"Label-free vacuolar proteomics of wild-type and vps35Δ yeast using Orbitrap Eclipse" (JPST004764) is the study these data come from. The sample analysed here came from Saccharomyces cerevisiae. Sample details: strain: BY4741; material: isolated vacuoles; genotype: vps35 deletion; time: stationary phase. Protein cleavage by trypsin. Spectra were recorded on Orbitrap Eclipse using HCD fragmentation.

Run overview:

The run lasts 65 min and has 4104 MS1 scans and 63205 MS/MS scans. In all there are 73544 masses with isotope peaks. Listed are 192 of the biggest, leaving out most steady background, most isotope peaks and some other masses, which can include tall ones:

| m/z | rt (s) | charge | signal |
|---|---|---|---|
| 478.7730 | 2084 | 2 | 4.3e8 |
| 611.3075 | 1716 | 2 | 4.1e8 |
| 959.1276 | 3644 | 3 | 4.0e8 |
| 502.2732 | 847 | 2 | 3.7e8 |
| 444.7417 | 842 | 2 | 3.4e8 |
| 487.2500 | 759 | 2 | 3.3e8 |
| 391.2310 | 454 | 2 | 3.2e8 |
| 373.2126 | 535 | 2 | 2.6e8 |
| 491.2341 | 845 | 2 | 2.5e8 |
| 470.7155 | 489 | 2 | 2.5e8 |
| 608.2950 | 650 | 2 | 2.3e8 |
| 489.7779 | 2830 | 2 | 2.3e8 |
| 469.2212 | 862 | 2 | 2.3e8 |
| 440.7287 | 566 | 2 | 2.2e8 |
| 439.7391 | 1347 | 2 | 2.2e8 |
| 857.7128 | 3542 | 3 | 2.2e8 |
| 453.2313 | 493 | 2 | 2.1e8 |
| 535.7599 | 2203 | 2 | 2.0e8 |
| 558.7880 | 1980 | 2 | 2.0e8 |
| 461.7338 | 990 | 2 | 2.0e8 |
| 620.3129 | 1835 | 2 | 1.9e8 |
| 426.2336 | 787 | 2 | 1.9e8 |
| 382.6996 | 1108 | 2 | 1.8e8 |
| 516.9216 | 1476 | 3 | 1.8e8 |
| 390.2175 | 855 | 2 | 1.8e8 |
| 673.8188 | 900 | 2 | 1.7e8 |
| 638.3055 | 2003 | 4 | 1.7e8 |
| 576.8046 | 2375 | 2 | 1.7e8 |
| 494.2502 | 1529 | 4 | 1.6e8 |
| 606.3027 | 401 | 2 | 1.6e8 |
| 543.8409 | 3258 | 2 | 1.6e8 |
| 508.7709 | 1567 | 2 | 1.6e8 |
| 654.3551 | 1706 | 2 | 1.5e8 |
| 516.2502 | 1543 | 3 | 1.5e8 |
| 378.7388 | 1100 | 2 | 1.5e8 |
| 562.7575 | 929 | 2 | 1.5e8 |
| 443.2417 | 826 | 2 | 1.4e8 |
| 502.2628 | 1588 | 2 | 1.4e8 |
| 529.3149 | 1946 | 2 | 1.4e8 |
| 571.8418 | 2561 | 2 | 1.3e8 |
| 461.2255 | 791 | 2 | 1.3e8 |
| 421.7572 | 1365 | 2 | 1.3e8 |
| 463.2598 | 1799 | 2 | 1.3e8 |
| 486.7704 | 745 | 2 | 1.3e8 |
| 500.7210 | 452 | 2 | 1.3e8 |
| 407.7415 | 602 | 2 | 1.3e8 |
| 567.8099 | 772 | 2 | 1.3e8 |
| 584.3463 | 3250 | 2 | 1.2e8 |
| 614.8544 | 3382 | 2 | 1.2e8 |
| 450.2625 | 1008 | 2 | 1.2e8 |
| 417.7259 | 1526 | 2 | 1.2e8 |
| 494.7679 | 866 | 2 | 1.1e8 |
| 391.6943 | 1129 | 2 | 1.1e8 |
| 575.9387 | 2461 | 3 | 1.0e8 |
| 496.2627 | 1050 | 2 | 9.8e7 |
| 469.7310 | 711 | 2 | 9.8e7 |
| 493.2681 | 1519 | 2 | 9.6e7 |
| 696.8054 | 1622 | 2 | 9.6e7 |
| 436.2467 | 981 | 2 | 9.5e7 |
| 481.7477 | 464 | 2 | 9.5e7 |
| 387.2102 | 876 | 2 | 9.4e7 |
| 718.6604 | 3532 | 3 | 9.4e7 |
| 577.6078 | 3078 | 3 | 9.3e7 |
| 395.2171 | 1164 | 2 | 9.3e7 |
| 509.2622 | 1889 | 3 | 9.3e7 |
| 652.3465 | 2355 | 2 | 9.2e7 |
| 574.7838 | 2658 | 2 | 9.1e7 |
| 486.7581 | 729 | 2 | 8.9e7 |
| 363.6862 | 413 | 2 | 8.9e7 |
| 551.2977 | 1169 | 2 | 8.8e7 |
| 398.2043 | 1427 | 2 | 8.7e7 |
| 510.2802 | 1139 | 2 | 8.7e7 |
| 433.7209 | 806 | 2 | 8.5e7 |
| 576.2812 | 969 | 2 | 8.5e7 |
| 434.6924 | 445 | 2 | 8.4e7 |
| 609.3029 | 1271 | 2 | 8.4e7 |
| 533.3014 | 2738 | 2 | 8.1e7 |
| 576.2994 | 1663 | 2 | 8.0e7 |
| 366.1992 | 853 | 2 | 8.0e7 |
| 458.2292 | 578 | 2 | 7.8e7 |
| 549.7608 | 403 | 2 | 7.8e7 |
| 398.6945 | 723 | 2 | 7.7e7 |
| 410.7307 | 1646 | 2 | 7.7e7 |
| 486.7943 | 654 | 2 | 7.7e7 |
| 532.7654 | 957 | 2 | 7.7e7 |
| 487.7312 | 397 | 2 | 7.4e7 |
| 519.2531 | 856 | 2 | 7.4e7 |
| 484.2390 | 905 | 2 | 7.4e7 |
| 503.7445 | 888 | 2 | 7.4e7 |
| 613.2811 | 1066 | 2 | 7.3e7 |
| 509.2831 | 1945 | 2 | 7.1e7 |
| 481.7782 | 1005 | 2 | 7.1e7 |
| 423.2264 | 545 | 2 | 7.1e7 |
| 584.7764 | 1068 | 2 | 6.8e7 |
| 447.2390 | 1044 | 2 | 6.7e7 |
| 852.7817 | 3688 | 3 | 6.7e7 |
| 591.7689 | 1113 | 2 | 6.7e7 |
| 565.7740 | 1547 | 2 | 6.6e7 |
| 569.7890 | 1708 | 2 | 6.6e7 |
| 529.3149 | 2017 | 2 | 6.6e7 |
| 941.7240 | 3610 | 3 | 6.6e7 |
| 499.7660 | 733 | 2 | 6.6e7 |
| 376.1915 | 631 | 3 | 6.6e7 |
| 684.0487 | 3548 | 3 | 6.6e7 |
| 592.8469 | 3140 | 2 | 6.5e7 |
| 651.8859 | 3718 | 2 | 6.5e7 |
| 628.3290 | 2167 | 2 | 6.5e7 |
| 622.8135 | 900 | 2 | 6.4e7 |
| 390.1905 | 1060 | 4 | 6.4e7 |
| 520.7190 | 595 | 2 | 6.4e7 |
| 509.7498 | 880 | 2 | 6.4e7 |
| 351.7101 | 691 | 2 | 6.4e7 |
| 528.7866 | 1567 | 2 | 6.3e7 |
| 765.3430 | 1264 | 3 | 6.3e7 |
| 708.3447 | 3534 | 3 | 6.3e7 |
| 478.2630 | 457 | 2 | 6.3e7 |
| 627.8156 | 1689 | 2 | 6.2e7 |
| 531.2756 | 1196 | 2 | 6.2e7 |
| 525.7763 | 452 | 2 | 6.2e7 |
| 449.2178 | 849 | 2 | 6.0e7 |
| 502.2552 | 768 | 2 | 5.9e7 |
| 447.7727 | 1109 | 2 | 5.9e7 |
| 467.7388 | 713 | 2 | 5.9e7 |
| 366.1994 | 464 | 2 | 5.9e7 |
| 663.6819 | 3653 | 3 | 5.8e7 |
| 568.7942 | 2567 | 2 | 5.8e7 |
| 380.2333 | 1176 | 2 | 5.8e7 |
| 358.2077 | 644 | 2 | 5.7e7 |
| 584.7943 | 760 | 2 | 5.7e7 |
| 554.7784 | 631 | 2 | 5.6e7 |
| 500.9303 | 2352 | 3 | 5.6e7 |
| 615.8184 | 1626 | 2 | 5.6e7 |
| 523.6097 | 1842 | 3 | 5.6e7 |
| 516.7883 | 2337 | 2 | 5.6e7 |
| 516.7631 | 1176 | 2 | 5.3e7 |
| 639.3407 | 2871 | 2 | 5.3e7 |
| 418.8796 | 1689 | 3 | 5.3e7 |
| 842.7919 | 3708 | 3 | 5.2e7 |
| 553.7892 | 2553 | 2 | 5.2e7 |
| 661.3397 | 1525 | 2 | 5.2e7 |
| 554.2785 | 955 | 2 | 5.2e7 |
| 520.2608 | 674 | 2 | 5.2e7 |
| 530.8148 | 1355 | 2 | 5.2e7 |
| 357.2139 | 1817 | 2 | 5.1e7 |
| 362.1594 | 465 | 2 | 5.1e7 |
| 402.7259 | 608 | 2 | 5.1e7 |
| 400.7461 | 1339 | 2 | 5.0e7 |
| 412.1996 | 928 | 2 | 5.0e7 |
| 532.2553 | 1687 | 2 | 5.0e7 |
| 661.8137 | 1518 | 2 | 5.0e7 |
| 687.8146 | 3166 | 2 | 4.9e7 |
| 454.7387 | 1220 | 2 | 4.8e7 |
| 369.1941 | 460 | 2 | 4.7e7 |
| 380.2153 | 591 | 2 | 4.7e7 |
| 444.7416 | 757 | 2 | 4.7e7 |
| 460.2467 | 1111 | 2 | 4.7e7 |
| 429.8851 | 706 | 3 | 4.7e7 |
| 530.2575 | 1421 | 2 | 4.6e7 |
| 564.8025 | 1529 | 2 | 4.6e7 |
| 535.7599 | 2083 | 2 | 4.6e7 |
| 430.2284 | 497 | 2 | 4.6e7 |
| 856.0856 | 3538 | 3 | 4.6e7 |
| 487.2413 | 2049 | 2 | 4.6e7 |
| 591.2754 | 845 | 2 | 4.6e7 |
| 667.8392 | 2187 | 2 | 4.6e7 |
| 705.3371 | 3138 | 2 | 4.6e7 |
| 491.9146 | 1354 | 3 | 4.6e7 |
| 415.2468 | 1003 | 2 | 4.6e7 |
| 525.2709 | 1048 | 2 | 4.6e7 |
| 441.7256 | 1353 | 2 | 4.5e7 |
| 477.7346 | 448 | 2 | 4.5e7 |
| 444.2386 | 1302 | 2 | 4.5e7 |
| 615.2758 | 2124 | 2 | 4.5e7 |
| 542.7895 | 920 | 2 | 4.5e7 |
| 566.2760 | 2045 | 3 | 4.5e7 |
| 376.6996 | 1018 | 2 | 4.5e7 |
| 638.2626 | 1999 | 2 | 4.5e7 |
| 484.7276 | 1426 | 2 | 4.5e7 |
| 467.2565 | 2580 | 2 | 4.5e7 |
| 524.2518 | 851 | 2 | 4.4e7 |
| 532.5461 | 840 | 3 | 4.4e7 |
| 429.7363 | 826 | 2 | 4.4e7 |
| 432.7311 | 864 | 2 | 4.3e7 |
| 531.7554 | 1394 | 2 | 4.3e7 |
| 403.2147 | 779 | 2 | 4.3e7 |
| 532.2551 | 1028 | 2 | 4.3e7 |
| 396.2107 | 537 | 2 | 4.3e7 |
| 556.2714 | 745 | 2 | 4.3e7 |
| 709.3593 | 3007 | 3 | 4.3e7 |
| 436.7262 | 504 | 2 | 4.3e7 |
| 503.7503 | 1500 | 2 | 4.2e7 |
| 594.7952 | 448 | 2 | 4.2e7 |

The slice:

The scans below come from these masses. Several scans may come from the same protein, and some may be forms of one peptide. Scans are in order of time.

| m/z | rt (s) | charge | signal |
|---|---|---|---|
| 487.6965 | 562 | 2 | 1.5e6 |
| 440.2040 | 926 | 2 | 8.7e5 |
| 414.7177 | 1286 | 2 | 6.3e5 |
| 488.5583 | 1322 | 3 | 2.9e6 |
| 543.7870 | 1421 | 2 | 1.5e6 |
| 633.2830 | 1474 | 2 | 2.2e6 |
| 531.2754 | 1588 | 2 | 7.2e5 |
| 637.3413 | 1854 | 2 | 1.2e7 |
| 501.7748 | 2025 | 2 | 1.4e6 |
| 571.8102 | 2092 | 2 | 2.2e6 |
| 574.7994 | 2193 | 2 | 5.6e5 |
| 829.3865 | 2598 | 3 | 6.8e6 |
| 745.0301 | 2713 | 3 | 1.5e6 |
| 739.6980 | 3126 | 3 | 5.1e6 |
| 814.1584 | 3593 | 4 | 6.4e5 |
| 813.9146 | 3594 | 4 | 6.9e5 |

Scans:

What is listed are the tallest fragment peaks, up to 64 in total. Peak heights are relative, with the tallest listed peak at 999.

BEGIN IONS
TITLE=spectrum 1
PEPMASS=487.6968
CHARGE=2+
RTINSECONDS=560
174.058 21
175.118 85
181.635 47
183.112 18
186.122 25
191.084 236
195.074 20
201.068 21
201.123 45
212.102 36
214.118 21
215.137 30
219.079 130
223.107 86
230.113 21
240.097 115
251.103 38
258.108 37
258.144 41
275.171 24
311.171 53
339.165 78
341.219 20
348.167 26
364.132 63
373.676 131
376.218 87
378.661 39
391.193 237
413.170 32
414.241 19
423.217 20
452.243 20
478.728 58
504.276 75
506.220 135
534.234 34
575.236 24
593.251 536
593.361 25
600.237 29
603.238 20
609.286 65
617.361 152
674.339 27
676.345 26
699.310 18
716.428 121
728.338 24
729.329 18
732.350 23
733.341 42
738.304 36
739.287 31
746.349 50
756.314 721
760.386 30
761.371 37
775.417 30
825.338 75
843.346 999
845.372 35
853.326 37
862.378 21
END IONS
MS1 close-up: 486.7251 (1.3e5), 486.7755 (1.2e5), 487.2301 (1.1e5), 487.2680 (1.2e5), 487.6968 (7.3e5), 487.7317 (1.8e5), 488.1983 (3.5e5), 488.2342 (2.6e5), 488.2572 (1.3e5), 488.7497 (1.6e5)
Annotated peaks: {"y1 +R": 175.118, "y3 +SE": 391.193, "y4 +D": 506.220, "y5 +S": 593.251, "y6 +Y": 756.314, "y6^2": 378.661, "y7 +S": 843.346, "b2 +MS": 219.079, "y5-18": 575.236, "y6-18": 738.304, "y6-17": 739.287, "y7-18": 825.338, "y7-18^2": 413.170, "b2-18": 201.068, "b3-18": 364.132, "a2": 191.084, "SY-28 internal": 223.107, "SY internal": 251.103}
Shortlist:
  MSYSDSER [0.99]
Protein: Lysophospholipase 1 (PLB1, P39105)
Probable second peptide in the scan: EQVLQTQK/2 at m/z 487.27, with b2 258.108, y2 275.171, y3 376.218, y4 504.276, y5 617.361, y6 716.428

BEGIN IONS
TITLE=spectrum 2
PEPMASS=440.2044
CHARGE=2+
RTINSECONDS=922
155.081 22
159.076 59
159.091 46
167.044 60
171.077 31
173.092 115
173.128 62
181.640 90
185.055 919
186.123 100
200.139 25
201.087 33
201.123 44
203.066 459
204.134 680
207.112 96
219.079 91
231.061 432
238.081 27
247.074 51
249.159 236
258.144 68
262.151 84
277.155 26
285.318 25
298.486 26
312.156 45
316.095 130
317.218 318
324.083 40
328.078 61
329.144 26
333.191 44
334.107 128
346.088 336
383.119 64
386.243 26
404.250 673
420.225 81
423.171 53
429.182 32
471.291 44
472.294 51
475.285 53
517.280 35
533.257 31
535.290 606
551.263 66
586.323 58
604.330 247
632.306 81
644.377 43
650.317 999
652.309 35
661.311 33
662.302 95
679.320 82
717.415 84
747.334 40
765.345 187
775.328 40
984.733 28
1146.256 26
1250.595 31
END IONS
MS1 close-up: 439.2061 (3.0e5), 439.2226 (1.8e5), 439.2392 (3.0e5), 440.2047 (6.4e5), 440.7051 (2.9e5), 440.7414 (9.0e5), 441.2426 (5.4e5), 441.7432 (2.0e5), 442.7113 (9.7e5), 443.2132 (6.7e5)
Annotated peaks: {"y2 +WK": 333.191, "y3 +S": 420.225, "y4 +M": 551.263, "y5 +Q": 679.320, "b2 +AE": 201.087, "b3 +Q": 329.144, "y4-18": 533.257, "y5-18": 661.311, "a2": 173.092, "immonium W": 159.091}
Shortlist:
  AEQMSWK [0.60]
Protein: Inclusion body clearance protein IML2 (IML2, P47031), if the peptide is right
Probable second peptide in the scan: DDDMSLGK/2 at m/z 440.69, with y2 204.134, b2 231.061, y3 317.218, b3 346.088, y4 404.250, y5 535.290, y6 650.317, y7 765.345

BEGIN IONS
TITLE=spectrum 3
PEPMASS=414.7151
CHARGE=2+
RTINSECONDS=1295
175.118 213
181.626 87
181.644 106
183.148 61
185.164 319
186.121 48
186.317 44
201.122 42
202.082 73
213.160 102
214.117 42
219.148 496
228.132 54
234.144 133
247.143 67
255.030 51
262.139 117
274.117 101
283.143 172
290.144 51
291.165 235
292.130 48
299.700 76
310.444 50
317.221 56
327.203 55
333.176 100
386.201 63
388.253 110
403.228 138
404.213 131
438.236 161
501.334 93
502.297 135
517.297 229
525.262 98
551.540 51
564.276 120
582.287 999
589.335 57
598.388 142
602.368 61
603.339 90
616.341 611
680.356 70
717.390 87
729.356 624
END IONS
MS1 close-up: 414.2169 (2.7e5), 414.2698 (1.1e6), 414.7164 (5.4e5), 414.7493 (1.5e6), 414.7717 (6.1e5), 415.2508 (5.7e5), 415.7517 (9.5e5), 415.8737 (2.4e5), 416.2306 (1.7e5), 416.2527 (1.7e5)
Annotated peaks: {"y2 +SK": 234.144, "y3 +G": 291.165, "y4 +F": 438.236, "y5 +S": 525.262, "y6 +G": 582.287, "y7 +F": 729.356, "b2 +VF": 247.143, "y6-18": 564.276, "a2": 219.148, "FGS-18 internal": 274.117, "FGS internal": 292.130}
Shortlist:
  VFGSFGSK [0.99]
Protein: Inclusion body clearance protein IML2 (IML2, P47031)
Probable second peptide in the scan: FYIAADK/2 at m/z 414.22, with y2 262.139, y3 333.176, y4 404.213, y5 517.297, y6 680.356

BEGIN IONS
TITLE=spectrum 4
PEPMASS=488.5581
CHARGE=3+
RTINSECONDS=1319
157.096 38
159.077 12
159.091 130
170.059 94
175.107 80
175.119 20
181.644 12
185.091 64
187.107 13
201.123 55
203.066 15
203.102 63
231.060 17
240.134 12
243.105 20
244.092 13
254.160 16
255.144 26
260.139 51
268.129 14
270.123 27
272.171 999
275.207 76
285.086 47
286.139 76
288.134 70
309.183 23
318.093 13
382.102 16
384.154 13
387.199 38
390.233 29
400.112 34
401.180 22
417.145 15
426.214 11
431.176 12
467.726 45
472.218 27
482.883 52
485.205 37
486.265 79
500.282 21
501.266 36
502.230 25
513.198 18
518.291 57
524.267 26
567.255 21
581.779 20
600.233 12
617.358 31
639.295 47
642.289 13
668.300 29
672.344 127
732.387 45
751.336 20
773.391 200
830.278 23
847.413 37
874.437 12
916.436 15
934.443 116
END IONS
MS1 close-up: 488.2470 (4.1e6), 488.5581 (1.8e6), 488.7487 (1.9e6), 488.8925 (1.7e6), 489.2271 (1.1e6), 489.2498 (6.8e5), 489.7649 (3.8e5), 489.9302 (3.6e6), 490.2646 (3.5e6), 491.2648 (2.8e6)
Annotated peaks: {"y2 +KK": 275.207, "y3 +D": 390.233, "y4 +Q": 518.291, "y5 +V": 617.358, "y5^2": 309.183, "y6 +D": 732.387, "y7 +D": 847.413, "y8 +S": 934.443, "y8^2": 467.726, "y9^2 +I": 524.267, "y10^2 +D": 581.779, "y11^2 +D": 639.295, "y3-17^2": 187.107, "y4-18": 500.282, "y4-17": 501.266, "y8-18": 916.436, "precursor-17^3": 482.883, "SDD internal": 318.093, "DDIS internal": 431.176, "immonium W": 159.091}
Shortlist:
  WDDISDDVQDKK [0.99]
Protein: Lysophospholipase 1 (PLB1, P39105)

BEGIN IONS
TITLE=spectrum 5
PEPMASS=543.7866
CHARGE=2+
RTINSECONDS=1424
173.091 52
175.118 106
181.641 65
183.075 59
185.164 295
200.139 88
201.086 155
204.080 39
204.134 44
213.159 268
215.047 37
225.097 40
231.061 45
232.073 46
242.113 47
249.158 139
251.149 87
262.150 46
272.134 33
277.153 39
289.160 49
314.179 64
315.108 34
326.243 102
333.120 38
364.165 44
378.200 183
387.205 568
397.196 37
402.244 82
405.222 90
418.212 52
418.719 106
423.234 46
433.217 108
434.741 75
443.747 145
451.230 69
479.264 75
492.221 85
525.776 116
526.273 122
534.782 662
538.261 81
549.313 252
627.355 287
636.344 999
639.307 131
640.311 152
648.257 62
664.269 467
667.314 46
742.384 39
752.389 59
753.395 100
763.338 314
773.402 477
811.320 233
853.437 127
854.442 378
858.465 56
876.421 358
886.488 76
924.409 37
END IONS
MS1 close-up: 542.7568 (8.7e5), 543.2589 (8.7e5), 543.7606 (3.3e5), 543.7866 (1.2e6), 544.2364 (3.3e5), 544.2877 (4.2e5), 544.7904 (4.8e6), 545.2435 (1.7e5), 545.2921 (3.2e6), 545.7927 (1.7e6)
Annotated peaks: {"y1 +R": 175.118, "y2 +N": 289.160, "y3 +L": 402.244, "y4 +F": 549.313, "y5 +S": 636.344, "y6 +H": 773.402, "y6^2": 387.205, "y7 +L": 886.488, "y7^2": 443.747, "y8^2 +A": 479.264, "b2 +EA": 201.086, "b4 +LH": 451.230, "b5 +S": 538.261, "y2-17": 272.134, "y6-18^2": 378.200, "y7-18^2": 434.741, "b2-18": 183.075, "b4-18": 433.217, "b6-18": 667.314, "a2": 173.091, "a4": 423.234, "precursor-18^2": 534.782, "HS internal": 225.097, "LH internal": 251.149}
Shortlist:
  EALHSFLNR [0.99]
Protein: Lysophospholipase 1 (PLB1, P39105)
Probable second peptide in the scan: AC[+57.0215]TLTFESR/2 at m/z 542.76, with b2 232.073, y2 262.150, b3 333.120, y5 639.307, y6 752.389, y7 853.437

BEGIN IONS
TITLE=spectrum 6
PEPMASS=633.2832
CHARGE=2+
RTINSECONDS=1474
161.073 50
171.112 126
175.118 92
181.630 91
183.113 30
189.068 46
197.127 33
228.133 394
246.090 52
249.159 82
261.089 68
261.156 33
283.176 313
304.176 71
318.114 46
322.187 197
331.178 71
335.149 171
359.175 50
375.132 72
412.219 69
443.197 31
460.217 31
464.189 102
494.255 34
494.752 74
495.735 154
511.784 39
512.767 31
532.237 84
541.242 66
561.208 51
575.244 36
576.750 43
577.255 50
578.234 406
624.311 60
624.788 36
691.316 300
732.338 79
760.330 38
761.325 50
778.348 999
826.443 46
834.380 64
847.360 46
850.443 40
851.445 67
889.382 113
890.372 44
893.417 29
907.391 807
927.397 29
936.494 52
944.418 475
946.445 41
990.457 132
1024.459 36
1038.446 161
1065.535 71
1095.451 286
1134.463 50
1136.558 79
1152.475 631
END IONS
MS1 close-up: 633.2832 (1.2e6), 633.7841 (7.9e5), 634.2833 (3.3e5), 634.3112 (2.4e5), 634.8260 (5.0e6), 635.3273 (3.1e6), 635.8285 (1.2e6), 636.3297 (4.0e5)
Annotated peaks: {"y1 +R": 175.118, "y2 +C[+57.0215]": 335.149, "y3 +E": 464.189, "y4 +N": 578.234, "y5 +L": 691.316, "y6 +S": 778.348, "y7 +E": 907.391, "y9 +GM": 1095.451, "y10 +G": 1152.475, "b2 +LG": 171.112, "b3 +G": 228.133, "b4 +M": 359.175, "b6 +ES": 575.244, "y4-17": 561.208, "y6-17": 761.325, "y7-18": 889.382, "y7-17": 890.372, "y10-18": 1134.463, "a4": 331.178, "GM-28 internal": 161.073, "GM internal": 189.068, "GGM internal": 246.090, "ME internal": 261.089, "GGME internal": 375.132}
Shortlist:
  LGGMESLNEC[+57.0215]R [0.99]
Protein: Inclusion body clearance protein IML2 (IML2, P47031)

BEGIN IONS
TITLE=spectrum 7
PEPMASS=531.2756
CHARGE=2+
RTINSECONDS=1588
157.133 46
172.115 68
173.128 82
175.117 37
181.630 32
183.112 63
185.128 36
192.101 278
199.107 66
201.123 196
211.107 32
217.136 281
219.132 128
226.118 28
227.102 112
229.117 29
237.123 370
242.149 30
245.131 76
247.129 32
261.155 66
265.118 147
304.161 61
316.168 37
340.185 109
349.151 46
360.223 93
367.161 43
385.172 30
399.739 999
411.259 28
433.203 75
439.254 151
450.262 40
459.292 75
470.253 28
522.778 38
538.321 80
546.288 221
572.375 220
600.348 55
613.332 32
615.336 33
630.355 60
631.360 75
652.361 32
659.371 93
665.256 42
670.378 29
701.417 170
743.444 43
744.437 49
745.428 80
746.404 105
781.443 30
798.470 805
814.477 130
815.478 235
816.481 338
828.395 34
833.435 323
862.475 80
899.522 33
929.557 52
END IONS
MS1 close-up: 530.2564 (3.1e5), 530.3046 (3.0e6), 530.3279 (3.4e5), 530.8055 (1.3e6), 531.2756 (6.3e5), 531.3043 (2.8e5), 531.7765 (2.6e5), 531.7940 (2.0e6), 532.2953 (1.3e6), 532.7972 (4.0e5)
Annotated peaks: {"y1 +R": 175.117, "y2 +E": 304.161, "y3 +E": 433.203, "y4 +L": 546.288, "y5 +I": 659.371, "y6 +S": 746.404, "y7 +S": 833.435, "b2 +EV": 229.117, "b2-18": 211.107, "b4-18": 385.172, "a2": 201.123}
Shortlist:
  EVSSILEER [0.99]
Protein: ATP synthase subunit alpha, mitochondrial (ATP1, P07251)

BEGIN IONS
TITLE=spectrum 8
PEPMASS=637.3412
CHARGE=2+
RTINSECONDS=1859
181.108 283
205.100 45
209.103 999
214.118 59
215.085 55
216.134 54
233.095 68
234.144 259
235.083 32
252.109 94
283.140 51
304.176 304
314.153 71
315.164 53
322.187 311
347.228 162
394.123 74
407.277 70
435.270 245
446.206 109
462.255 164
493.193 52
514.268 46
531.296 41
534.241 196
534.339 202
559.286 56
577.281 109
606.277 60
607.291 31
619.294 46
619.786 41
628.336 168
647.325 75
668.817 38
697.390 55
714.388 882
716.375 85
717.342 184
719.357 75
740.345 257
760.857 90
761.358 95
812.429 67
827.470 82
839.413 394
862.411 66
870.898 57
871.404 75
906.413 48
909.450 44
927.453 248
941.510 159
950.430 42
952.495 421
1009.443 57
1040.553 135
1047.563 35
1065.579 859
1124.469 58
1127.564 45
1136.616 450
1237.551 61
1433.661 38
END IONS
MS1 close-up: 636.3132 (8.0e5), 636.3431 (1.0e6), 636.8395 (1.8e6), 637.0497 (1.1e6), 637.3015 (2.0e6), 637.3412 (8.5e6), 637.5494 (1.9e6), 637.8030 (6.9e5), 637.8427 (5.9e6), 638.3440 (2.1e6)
Annotated peaks: {"y2 +SK": 234.144, "y3 +L": 347.228, "y4 +D": 462.255, "y5 +D": 577.281, "y6 +Y": 740.345, "y7 +V": 839.413, "y8 +I": 952.495, "y9 +L": 1065.579, "y10 +A": 1136.616, "b2 +HA": 209.103, "b3 +L": 322.187, "b4 +I": 435.270, "b5 +V": 534.339, "b7 +YD": 812.429, "b8 +D": 927.453, "b10 +LS": 1127.564, "y2-18": 216.134, "y9-18": 1047.563, "b3-18": 304.176, "b8-18": 909.450, "a2": 181.108, "a4": 407.277, "precursor-18^2": 628.336, "YDD internal": 394.123, "VYDD internal": 493.193}
Shortlist:
  HALIVYDDLSK [0.99]
Protein: ATP synthase subunit alpha, mitochondrial (ATP1, P07251)

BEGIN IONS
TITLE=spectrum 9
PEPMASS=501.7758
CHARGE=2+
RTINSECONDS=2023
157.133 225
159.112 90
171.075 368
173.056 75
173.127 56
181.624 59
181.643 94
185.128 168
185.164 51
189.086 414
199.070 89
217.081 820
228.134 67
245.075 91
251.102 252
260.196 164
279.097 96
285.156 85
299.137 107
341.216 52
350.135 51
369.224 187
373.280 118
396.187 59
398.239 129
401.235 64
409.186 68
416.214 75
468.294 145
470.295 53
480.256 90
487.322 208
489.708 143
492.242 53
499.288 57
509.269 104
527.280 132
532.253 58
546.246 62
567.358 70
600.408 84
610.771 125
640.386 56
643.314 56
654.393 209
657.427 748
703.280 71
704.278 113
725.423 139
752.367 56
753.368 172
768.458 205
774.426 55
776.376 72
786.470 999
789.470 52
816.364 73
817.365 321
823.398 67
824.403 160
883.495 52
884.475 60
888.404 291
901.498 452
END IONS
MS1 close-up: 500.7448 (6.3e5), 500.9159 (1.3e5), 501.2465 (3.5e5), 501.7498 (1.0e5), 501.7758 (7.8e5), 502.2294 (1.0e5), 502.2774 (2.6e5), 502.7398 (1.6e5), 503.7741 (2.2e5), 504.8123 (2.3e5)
Annotated peaks: {"y2 +LK": 260.196, "y3 +L": 373.280, "y4 +N": 487.322, "y5 +L": 600.408, "y6 +G": 657.427, "y7 +E": 786.470, "y8 +D": 901.498, "b2 +TD": 217.081, "y4-17": 470.295, "y7-18": 768.458, "y8-18": 883.495, "y8-17": 884.475, "b2-18": 199.070, "a2": 189.086, "LN internal": 228.134, "DE internal": 245.075, "GLN internal": 285.156, "LNL internal": 341.216, "GLNL internal": 398.239}
Shortlist:
  TDEGLNLLK [0.99]
Protein: Inclusion body clearance protein IML2 (IML2, P47031)

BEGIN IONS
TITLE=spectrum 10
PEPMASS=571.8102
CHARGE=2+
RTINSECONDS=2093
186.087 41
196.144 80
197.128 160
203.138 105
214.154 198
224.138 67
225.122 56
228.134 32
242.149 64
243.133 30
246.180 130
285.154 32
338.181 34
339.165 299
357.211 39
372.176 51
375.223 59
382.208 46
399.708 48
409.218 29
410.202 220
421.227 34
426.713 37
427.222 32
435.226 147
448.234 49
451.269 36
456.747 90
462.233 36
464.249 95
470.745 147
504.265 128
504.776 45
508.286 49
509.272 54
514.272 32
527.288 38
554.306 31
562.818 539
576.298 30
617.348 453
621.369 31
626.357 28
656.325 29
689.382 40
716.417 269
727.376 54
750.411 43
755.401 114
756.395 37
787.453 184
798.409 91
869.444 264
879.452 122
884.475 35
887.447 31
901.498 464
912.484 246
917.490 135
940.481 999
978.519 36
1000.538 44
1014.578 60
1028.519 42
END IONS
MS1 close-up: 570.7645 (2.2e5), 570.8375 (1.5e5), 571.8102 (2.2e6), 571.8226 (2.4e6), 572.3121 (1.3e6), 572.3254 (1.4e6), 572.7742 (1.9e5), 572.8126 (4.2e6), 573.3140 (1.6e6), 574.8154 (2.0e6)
Annotated peaks: {"y2 +LA": 203.138, "y8": 887.447, "y9 +L": 1000.538, "b5": 527.288, "b6 +V": 626.357, "b7 +E": 755.401, "b8 +N": 869.444, "b8^2": 435.226, "b9 +A": 940.481, "b9^2": 470.745, "b8-17^2": 426.713, "b9-17^2": 462.233, "a9": 912.484}
Shortlist:
  AALDRVENALA [0.99]
Protein: Inclusion body clearance protein IML2 (IML2, P47031)

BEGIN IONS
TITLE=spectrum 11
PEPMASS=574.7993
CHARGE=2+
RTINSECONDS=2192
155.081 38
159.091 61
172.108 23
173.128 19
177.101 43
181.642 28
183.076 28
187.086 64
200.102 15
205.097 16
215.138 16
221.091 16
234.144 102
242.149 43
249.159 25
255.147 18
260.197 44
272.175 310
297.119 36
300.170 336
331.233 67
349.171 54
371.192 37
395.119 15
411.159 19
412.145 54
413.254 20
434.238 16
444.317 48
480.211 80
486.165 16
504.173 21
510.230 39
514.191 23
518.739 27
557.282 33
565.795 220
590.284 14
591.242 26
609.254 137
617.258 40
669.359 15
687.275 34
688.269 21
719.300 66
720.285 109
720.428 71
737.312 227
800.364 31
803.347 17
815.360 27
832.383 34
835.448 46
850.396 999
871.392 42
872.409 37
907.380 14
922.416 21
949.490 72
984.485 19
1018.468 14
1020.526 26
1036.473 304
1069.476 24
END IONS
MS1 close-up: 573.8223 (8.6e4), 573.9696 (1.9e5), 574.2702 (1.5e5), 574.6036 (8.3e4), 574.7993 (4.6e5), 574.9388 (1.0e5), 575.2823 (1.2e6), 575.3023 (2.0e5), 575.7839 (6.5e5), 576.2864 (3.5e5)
Annotated peaks: {"y2 +LK": 260.197, "y3 +A": 331.233, "y4 +I": 444.317, "y6 +FE": 720.428, "y7 +D": 835.448, "y8 +N": 949.490, "y9 +A": 1020.526, "b2 +QA": 200.102, "b2-17": 183.076, "b3-17": 297.119, "b4-18": 411.159, "b4-17": 412.145, "b6-18": 687.275, "b8-18": 871.392, "b9-18": 984.485, "a2": 172.108, "precursor-18^2": 565.795}
Shortlist:
  QANDFEIALK [0.99]
Protein: Inclusion body clearance protein IML2 (IML2, P47031)
Probable second peptide in the scan: IWLQEMDSK/2 at m/z 575.28, with y2 234.144, b2 300.170, y3 349.171, b3 413.254, y4 480.211, y5 609.254, y6 737.312, y7 850.396, y8 1036.473

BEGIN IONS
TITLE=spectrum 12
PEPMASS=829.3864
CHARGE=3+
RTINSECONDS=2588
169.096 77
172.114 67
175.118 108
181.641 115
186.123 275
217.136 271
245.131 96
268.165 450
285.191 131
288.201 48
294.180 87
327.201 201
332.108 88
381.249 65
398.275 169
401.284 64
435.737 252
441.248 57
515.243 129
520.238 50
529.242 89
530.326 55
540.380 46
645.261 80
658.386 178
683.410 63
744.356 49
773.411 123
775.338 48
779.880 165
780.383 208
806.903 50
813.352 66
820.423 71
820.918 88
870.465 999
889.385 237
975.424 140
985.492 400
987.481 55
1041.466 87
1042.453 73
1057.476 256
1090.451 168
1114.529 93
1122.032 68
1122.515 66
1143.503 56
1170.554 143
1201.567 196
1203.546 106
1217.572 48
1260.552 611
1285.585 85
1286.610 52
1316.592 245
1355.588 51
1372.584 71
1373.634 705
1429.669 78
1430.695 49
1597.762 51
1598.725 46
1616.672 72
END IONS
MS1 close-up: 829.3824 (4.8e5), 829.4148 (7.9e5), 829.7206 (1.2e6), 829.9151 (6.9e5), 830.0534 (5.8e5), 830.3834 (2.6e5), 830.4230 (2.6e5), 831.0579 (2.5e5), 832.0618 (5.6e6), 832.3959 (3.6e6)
Annotated peaks: {"y1 +R": 175.118, "y2 +I": 288.201, "y3 +L": 401.284, "y4 +E": 530.326, "y5 +Q": 658.386, "y6 +D": 773.411, "y7 +P": 870.465, "y7^2": 435.737, "y8 +D": 985.492, "y9 +E": 1114.529, "y10 +S": 1201.567, "y11 +D": 1316.592, "y12 +I": 1429.669, "y14 +PA": 1597.762, "b2 +ML": 245.131, "b6": 775.338, "b7 +N": 889.385, "b9 +PA": 1057.476, "b9^2": 529.242, "b10 +I": 1170.554, "b11 +D": 1285.585, "b14 +SED": 1616.672, "b9-18^2": 520.238, "b12-17": 1355.588, "a2": 217.136, "PA internal": 169.096, "DSE internal": 332.108}
Shortlist:
  MLTEYHNPAIDSEDPDQELIR [0.99]
Protein: Inclusion body clearance protein IML2 (IML2, P47031)

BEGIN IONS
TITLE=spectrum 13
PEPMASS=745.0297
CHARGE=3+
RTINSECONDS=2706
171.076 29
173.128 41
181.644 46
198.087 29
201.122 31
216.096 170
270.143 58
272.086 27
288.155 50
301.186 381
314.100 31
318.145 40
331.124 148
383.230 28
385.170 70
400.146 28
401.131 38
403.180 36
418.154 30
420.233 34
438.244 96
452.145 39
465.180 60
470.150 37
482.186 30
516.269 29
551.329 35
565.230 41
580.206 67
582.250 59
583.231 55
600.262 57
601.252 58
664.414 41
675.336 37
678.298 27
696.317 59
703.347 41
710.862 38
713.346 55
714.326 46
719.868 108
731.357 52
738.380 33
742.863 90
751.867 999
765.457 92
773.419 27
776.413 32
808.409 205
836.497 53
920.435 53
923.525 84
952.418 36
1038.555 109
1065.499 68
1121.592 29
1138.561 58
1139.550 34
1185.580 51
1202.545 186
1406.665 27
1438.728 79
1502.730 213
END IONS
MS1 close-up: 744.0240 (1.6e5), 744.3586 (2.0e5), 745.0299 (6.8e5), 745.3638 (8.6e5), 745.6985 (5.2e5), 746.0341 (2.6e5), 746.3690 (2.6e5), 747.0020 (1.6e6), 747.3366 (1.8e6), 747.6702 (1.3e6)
Annotated peaks: {"y3 +PGK": 301.186, "y4 +H": 438.244, "y5 +L": 551.329, "y6 +L": 664.414, "y7 +T": 765.457, "y7^2": 383.230, "y8 +A": 836.497, "y9 +S": 923.525, "y10 +D": 1038.555, "y11 +M[+15.9949]": 1185.580, "y13^2 +GY": 703.347, "y14 +P": 1502.730, "y14^2": 751.867, "y15^2 +L": 808.409, "b2 +TN": 216.096, "b3 +D": 331.124, "b4 +S": 418.154, "b7 +SLL": 731.357, "y4-18": 420.233, "y11-64": 1121.592, "y14-64": 1438.728, "y14-64^2": 719.868, "y14-18^2": 742.863, "y15-64^2": 776.413, "b2-18": 198.087, "b3-17": 314.100, "b4-18": 400.146, "b4-17": 401.131, "b6-18": 600.262, "b6-17": 601.252, "b7-18": 713.346, "b7-17": 714.326, "SL-28 internal": 173.128, "SL internal": 201.122, "SSL-18 internal": 270.143, "SSL internal": 288.155, "PGY internal": 318.145, "DSSL internal": 403.180, "PGYM[+15.9949] internal": 465.180, "PGYM[+15.9949]D internal": 580.206}
Shortlist:
  TNDSSLLPGYM[+15.9949]DSATLLHPGK [0.99]
Protein: Inclusion body clearance protein IML2 (IML2, P47031)

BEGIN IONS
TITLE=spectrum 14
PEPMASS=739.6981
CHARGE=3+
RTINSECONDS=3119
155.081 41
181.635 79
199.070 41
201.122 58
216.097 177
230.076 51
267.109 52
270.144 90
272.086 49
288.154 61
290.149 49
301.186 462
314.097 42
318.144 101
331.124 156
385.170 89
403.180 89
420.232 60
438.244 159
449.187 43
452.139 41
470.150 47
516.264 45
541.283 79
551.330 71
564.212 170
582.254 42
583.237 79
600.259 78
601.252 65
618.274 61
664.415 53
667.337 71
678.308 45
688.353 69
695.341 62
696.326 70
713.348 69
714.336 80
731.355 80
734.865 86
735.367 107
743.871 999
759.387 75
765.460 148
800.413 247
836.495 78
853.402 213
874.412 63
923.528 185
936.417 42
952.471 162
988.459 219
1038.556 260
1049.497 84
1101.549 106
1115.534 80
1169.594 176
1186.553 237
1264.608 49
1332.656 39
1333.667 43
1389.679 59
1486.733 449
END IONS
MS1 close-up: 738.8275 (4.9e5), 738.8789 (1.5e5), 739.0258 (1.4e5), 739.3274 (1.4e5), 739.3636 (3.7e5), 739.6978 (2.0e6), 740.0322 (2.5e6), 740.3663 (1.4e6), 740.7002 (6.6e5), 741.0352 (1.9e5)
Compared with scan 13, the neutral mass is about 15.99 Da lighter. Recurring here: scan 13's y3, y4, y5, y6, y7, y8, y9 and y10. Shifted by that mass, divided by the ion's charge: that scan's y11 to 1169.594, y13^2 to 695.341, y14 to 1486.733, y14^2 to 743.871, y15^2 to 800.413.
Annotated peaks: {"y3 +PGK": 301.186, "y4 +H": 438.244, "y5 +L": 551.330, "y6 +L": 664.415, "y7 +T": 765.460, "y8 +A": 836.495, "y9 +S": 923.528, "y10 +D": 1038.556, "y11 +M": 1169.594, "y12 +Y": 1332.656, "y13 +G": 1389.679, "y13^2": 695.341, "y14 +P": 1486.733, "y14^2": 743.871, "y15^2 +L": 800.413, "b2 +TN": 216.097, "b3 +D": 331.124, "b6 +SSL": 618.274, "b7 +L": 731.355, "y4-18": 420.232, "y14-18^2": 734.865, "b2-17": 199.070, "b3-17": 314.097, "b6-18": 600.259, "b7-18": 713.348, "b7-17": 714.336, "PG internal": 155.081, "SL internal": 201.122, "ND internal": 230.076, "SSL-18 internal": 270.144, "SSL internal": 288.154, "PGY internal": 318.144, "DSSL internal": 403.180, "PGYM internal": 449.187, "PGYMD internal": 564.212, "y14-18^2 13C": 735.367, "y12 13C": 1333.667}
Shortlist:
  TNDSSLLPGYMDSATLLHPGK [0.99]
Protein: Inclusion body clearance protein IML2 (IML2, P47031)

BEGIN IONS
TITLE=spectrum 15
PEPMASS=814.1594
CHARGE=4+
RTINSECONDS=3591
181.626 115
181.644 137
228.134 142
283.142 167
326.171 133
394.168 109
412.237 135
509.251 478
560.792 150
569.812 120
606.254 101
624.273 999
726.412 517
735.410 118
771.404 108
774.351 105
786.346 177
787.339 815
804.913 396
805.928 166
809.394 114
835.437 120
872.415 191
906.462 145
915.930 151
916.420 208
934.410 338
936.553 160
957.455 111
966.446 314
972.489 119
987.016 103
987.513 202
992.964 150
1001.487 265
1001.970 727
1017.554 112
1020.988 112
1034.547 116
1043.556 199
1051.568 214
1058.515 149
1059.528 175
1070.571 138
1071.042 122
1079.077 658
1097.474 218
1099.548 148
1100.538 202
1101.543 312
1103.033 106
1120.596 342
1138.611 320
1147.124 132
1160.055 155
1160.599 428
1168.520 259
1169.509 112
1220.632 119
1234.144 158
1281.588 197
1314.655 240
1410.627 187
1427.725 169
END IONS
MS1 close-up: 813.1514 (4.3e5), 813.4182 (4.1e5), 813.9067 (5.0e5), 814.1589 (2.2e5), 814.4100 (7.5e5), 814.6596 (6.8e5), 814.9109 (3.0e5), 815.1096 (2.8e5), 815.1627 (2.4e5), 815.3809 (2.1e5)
Annotated peaks: {"y4": 509.251, "y5 +N[+0.9840]": 624.273, "y6 +Y": 787.339, "y6^2": 394.168, "y7 +F": 934.410, "y8 +Y": 1097.474, "y9 +A": 1168.520, "y10 +L": 1281.588, "y11 +E": 1410.627, "y12^2 +H": 774.351, "y14^2 +PV": 872.415, "y15^2 +S": 915.930, "y16^2 +T": 966.446, "y17^2 +A": 1001.970, "y18^2 +I": 1058.515, "b6": 726.412, "b7^2 +P": 412.237, "b8 +L": 936.553, "b9 +D": 1051.568, "b10 +S": 1138.611, "b10^2": 569.812, "b18^2": 987.016, "b19^2 +L": 1043.556, "b20^2 +A": 1079.077, "b21^2 +Y": 1160.599, "b22^2 +F": 1234.144, "y16-18^2": 957.455, "y17-18^2": 992.964, "b9-17": 1034.547, "b10-18": 1120.596, "b20-17^2": 1070.571, "LN internal": 228.134, "PLD internal": 326.171, "b18^2 13C": 987.513}
Shortlist:
  KLNLQEPLDSIATSPVHELAYFYN[+0.9840]GYNR [0.98]
Protein: Inclusion body clearance protein IML2 (IML2, P47031)

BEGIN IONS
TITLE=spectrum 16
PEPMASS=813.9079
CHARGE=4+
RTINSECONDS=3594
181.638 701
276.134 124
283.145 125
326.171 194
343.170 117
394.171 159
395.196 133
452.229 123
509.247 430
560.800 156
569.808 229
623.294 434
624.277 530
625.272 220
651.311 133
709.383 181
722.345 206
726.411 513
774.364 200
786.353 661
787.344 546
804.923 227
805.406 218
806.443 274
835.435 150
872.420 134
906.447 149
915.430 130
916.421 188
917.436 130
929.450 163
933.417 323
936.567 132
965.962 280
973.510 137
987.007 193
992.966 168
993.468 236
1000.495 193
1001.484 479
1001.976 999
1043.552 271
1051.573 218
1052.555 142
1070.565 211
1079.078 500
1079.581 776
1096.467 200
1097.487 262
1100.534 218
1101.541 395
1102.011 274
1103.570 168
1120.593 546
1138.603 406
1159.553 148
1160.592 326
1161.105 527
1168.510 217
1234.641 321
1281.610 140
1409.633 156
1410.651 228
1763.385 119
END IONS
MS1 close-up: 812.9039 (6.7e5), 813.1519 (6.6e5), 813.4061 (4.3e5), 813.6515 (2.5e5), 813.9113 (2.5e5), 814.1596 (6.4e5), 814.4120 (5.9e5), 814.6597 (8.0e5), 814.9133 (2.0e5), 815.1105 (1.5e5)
Compared with scan 15, the neutral mass is about 1.01 Da lighter. The peaks in common include that scan's b9, b10, b10^2, b18^2, b19^2, b20^2, b21^2 and y4. Shifted by that mass, divided by the ion's charge: that scan's y7 to 933.417, y8 to 1096.467, y11 to 1409.633, y15^2 to 915.430, y16^2 to 965.962.
Annotated peaks: {"y3 +YNR": 452.229, "y4 +G": 509.247, "y5 +N": 623.294, "y6 +Y": 786.353, "y7 +F": 933.417, "y8 +Y": 1096.467, "y11 +ELA": 1409.633, "y15^2": 915.430, "y16^2 +T": 965.962, "y17^2 +A": 1001.484, "y19^2 +SI": 1101.541, "b6": 726.411, "b8 +PL": 936.567, "b9 +D": 1051.573, "b10 +S": 1138.603, "b10^2": 569.808, "b18^2": 987.007, "b19^2 +L": 1043.552, "b20^2 +A": 1079.078, "b21^2 +Y": 1160.592, "y15-18^2": 906.447, "y17-17^2": 992.966, "b6-17": 709.383, "b7-17": 806.443, "b10-18": 1120.593, "b10-18^2": 560.800, "b20-17^2": 1070.565, "PLD internal": 326.171, "y17-17^2 13C": 993.468, "b20^2 13C": 1079.581}
Shortlist:
  KLNLQEPLDSIATSPVHELAYFYNGYNR [0.99]
Protein: Inclusion body clearance protein IML2 (IML2, P47031)

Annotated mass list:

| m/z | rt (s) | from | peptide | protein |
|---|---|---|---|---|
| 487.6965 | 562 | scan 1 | MSYSDSER | PLB1 |
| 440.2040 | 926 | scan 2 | AEQMSWK (uncertain) | IML2, if the peptide is right |
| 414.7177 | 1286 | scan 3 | VFGSFGSK | IML2 |
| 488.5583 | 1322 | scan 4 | WDDISDDVQDKK | PLB1 |
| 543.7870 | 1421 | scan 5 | EALHSFLNR | PLB1 |
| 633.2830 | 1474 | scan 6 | LGGMESLNEC[+57.0215]R | IML2 |
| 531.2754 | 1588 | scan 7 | EVSSILEER | ATP1 |
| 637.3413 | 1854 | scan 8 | HALIVYDDLSK | ATP1 |
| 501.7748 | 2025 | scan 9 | TDEGLNLLK | IML2 |
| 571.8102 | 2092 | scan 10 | AALDRVENALA | IML2 |
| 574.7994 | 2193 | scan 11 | QANDFEIALK | IML2 |
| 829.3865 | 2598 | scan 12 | MLTEYHNPAIDSEDPDQELIR | IML2 |
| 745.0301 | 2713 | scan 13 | TNDSSLLPGYM[+15.9949]DSATLLHPGK | IML2 |
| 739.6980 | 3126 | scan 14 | TNDSSLLPGYMDSATLLHPGK | IML2 |
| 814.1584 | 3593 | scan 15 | KLNLQEPLDSIATSPVHELAYFYN[+0.9840]GYNR | IML2 |
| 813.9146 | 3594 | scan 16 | KLNLQEPLDSIATSPVHELAYFYNGYNR | IML2 |

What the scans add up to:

- Scans 1, 4 and 5: 3 peptides of Lysophospholipase 1 (PLB1, P39105). These scans cover residues 66-74, 199-210 and 519-526 of its 664 residues.
- Scans 3, 6, 9, 10, 11, 12, 13, 14, 15 and 16: 8 peptides of Inclusion body clearance protein IML2 (IML2, P47031). These scans cover residues 4-11, 30-39, 49-57, 380-400, 564-591, 603-623, 686-696 and 721-731 of its 731 residues. Scan 2 may belong here too.
- Scans 7 and 8: 2 peptides of ATP synthase subunit alpha, mitochondrial (ATP1, P07251). These scans cover residues 44-52 and 300-310 of its 545 residues.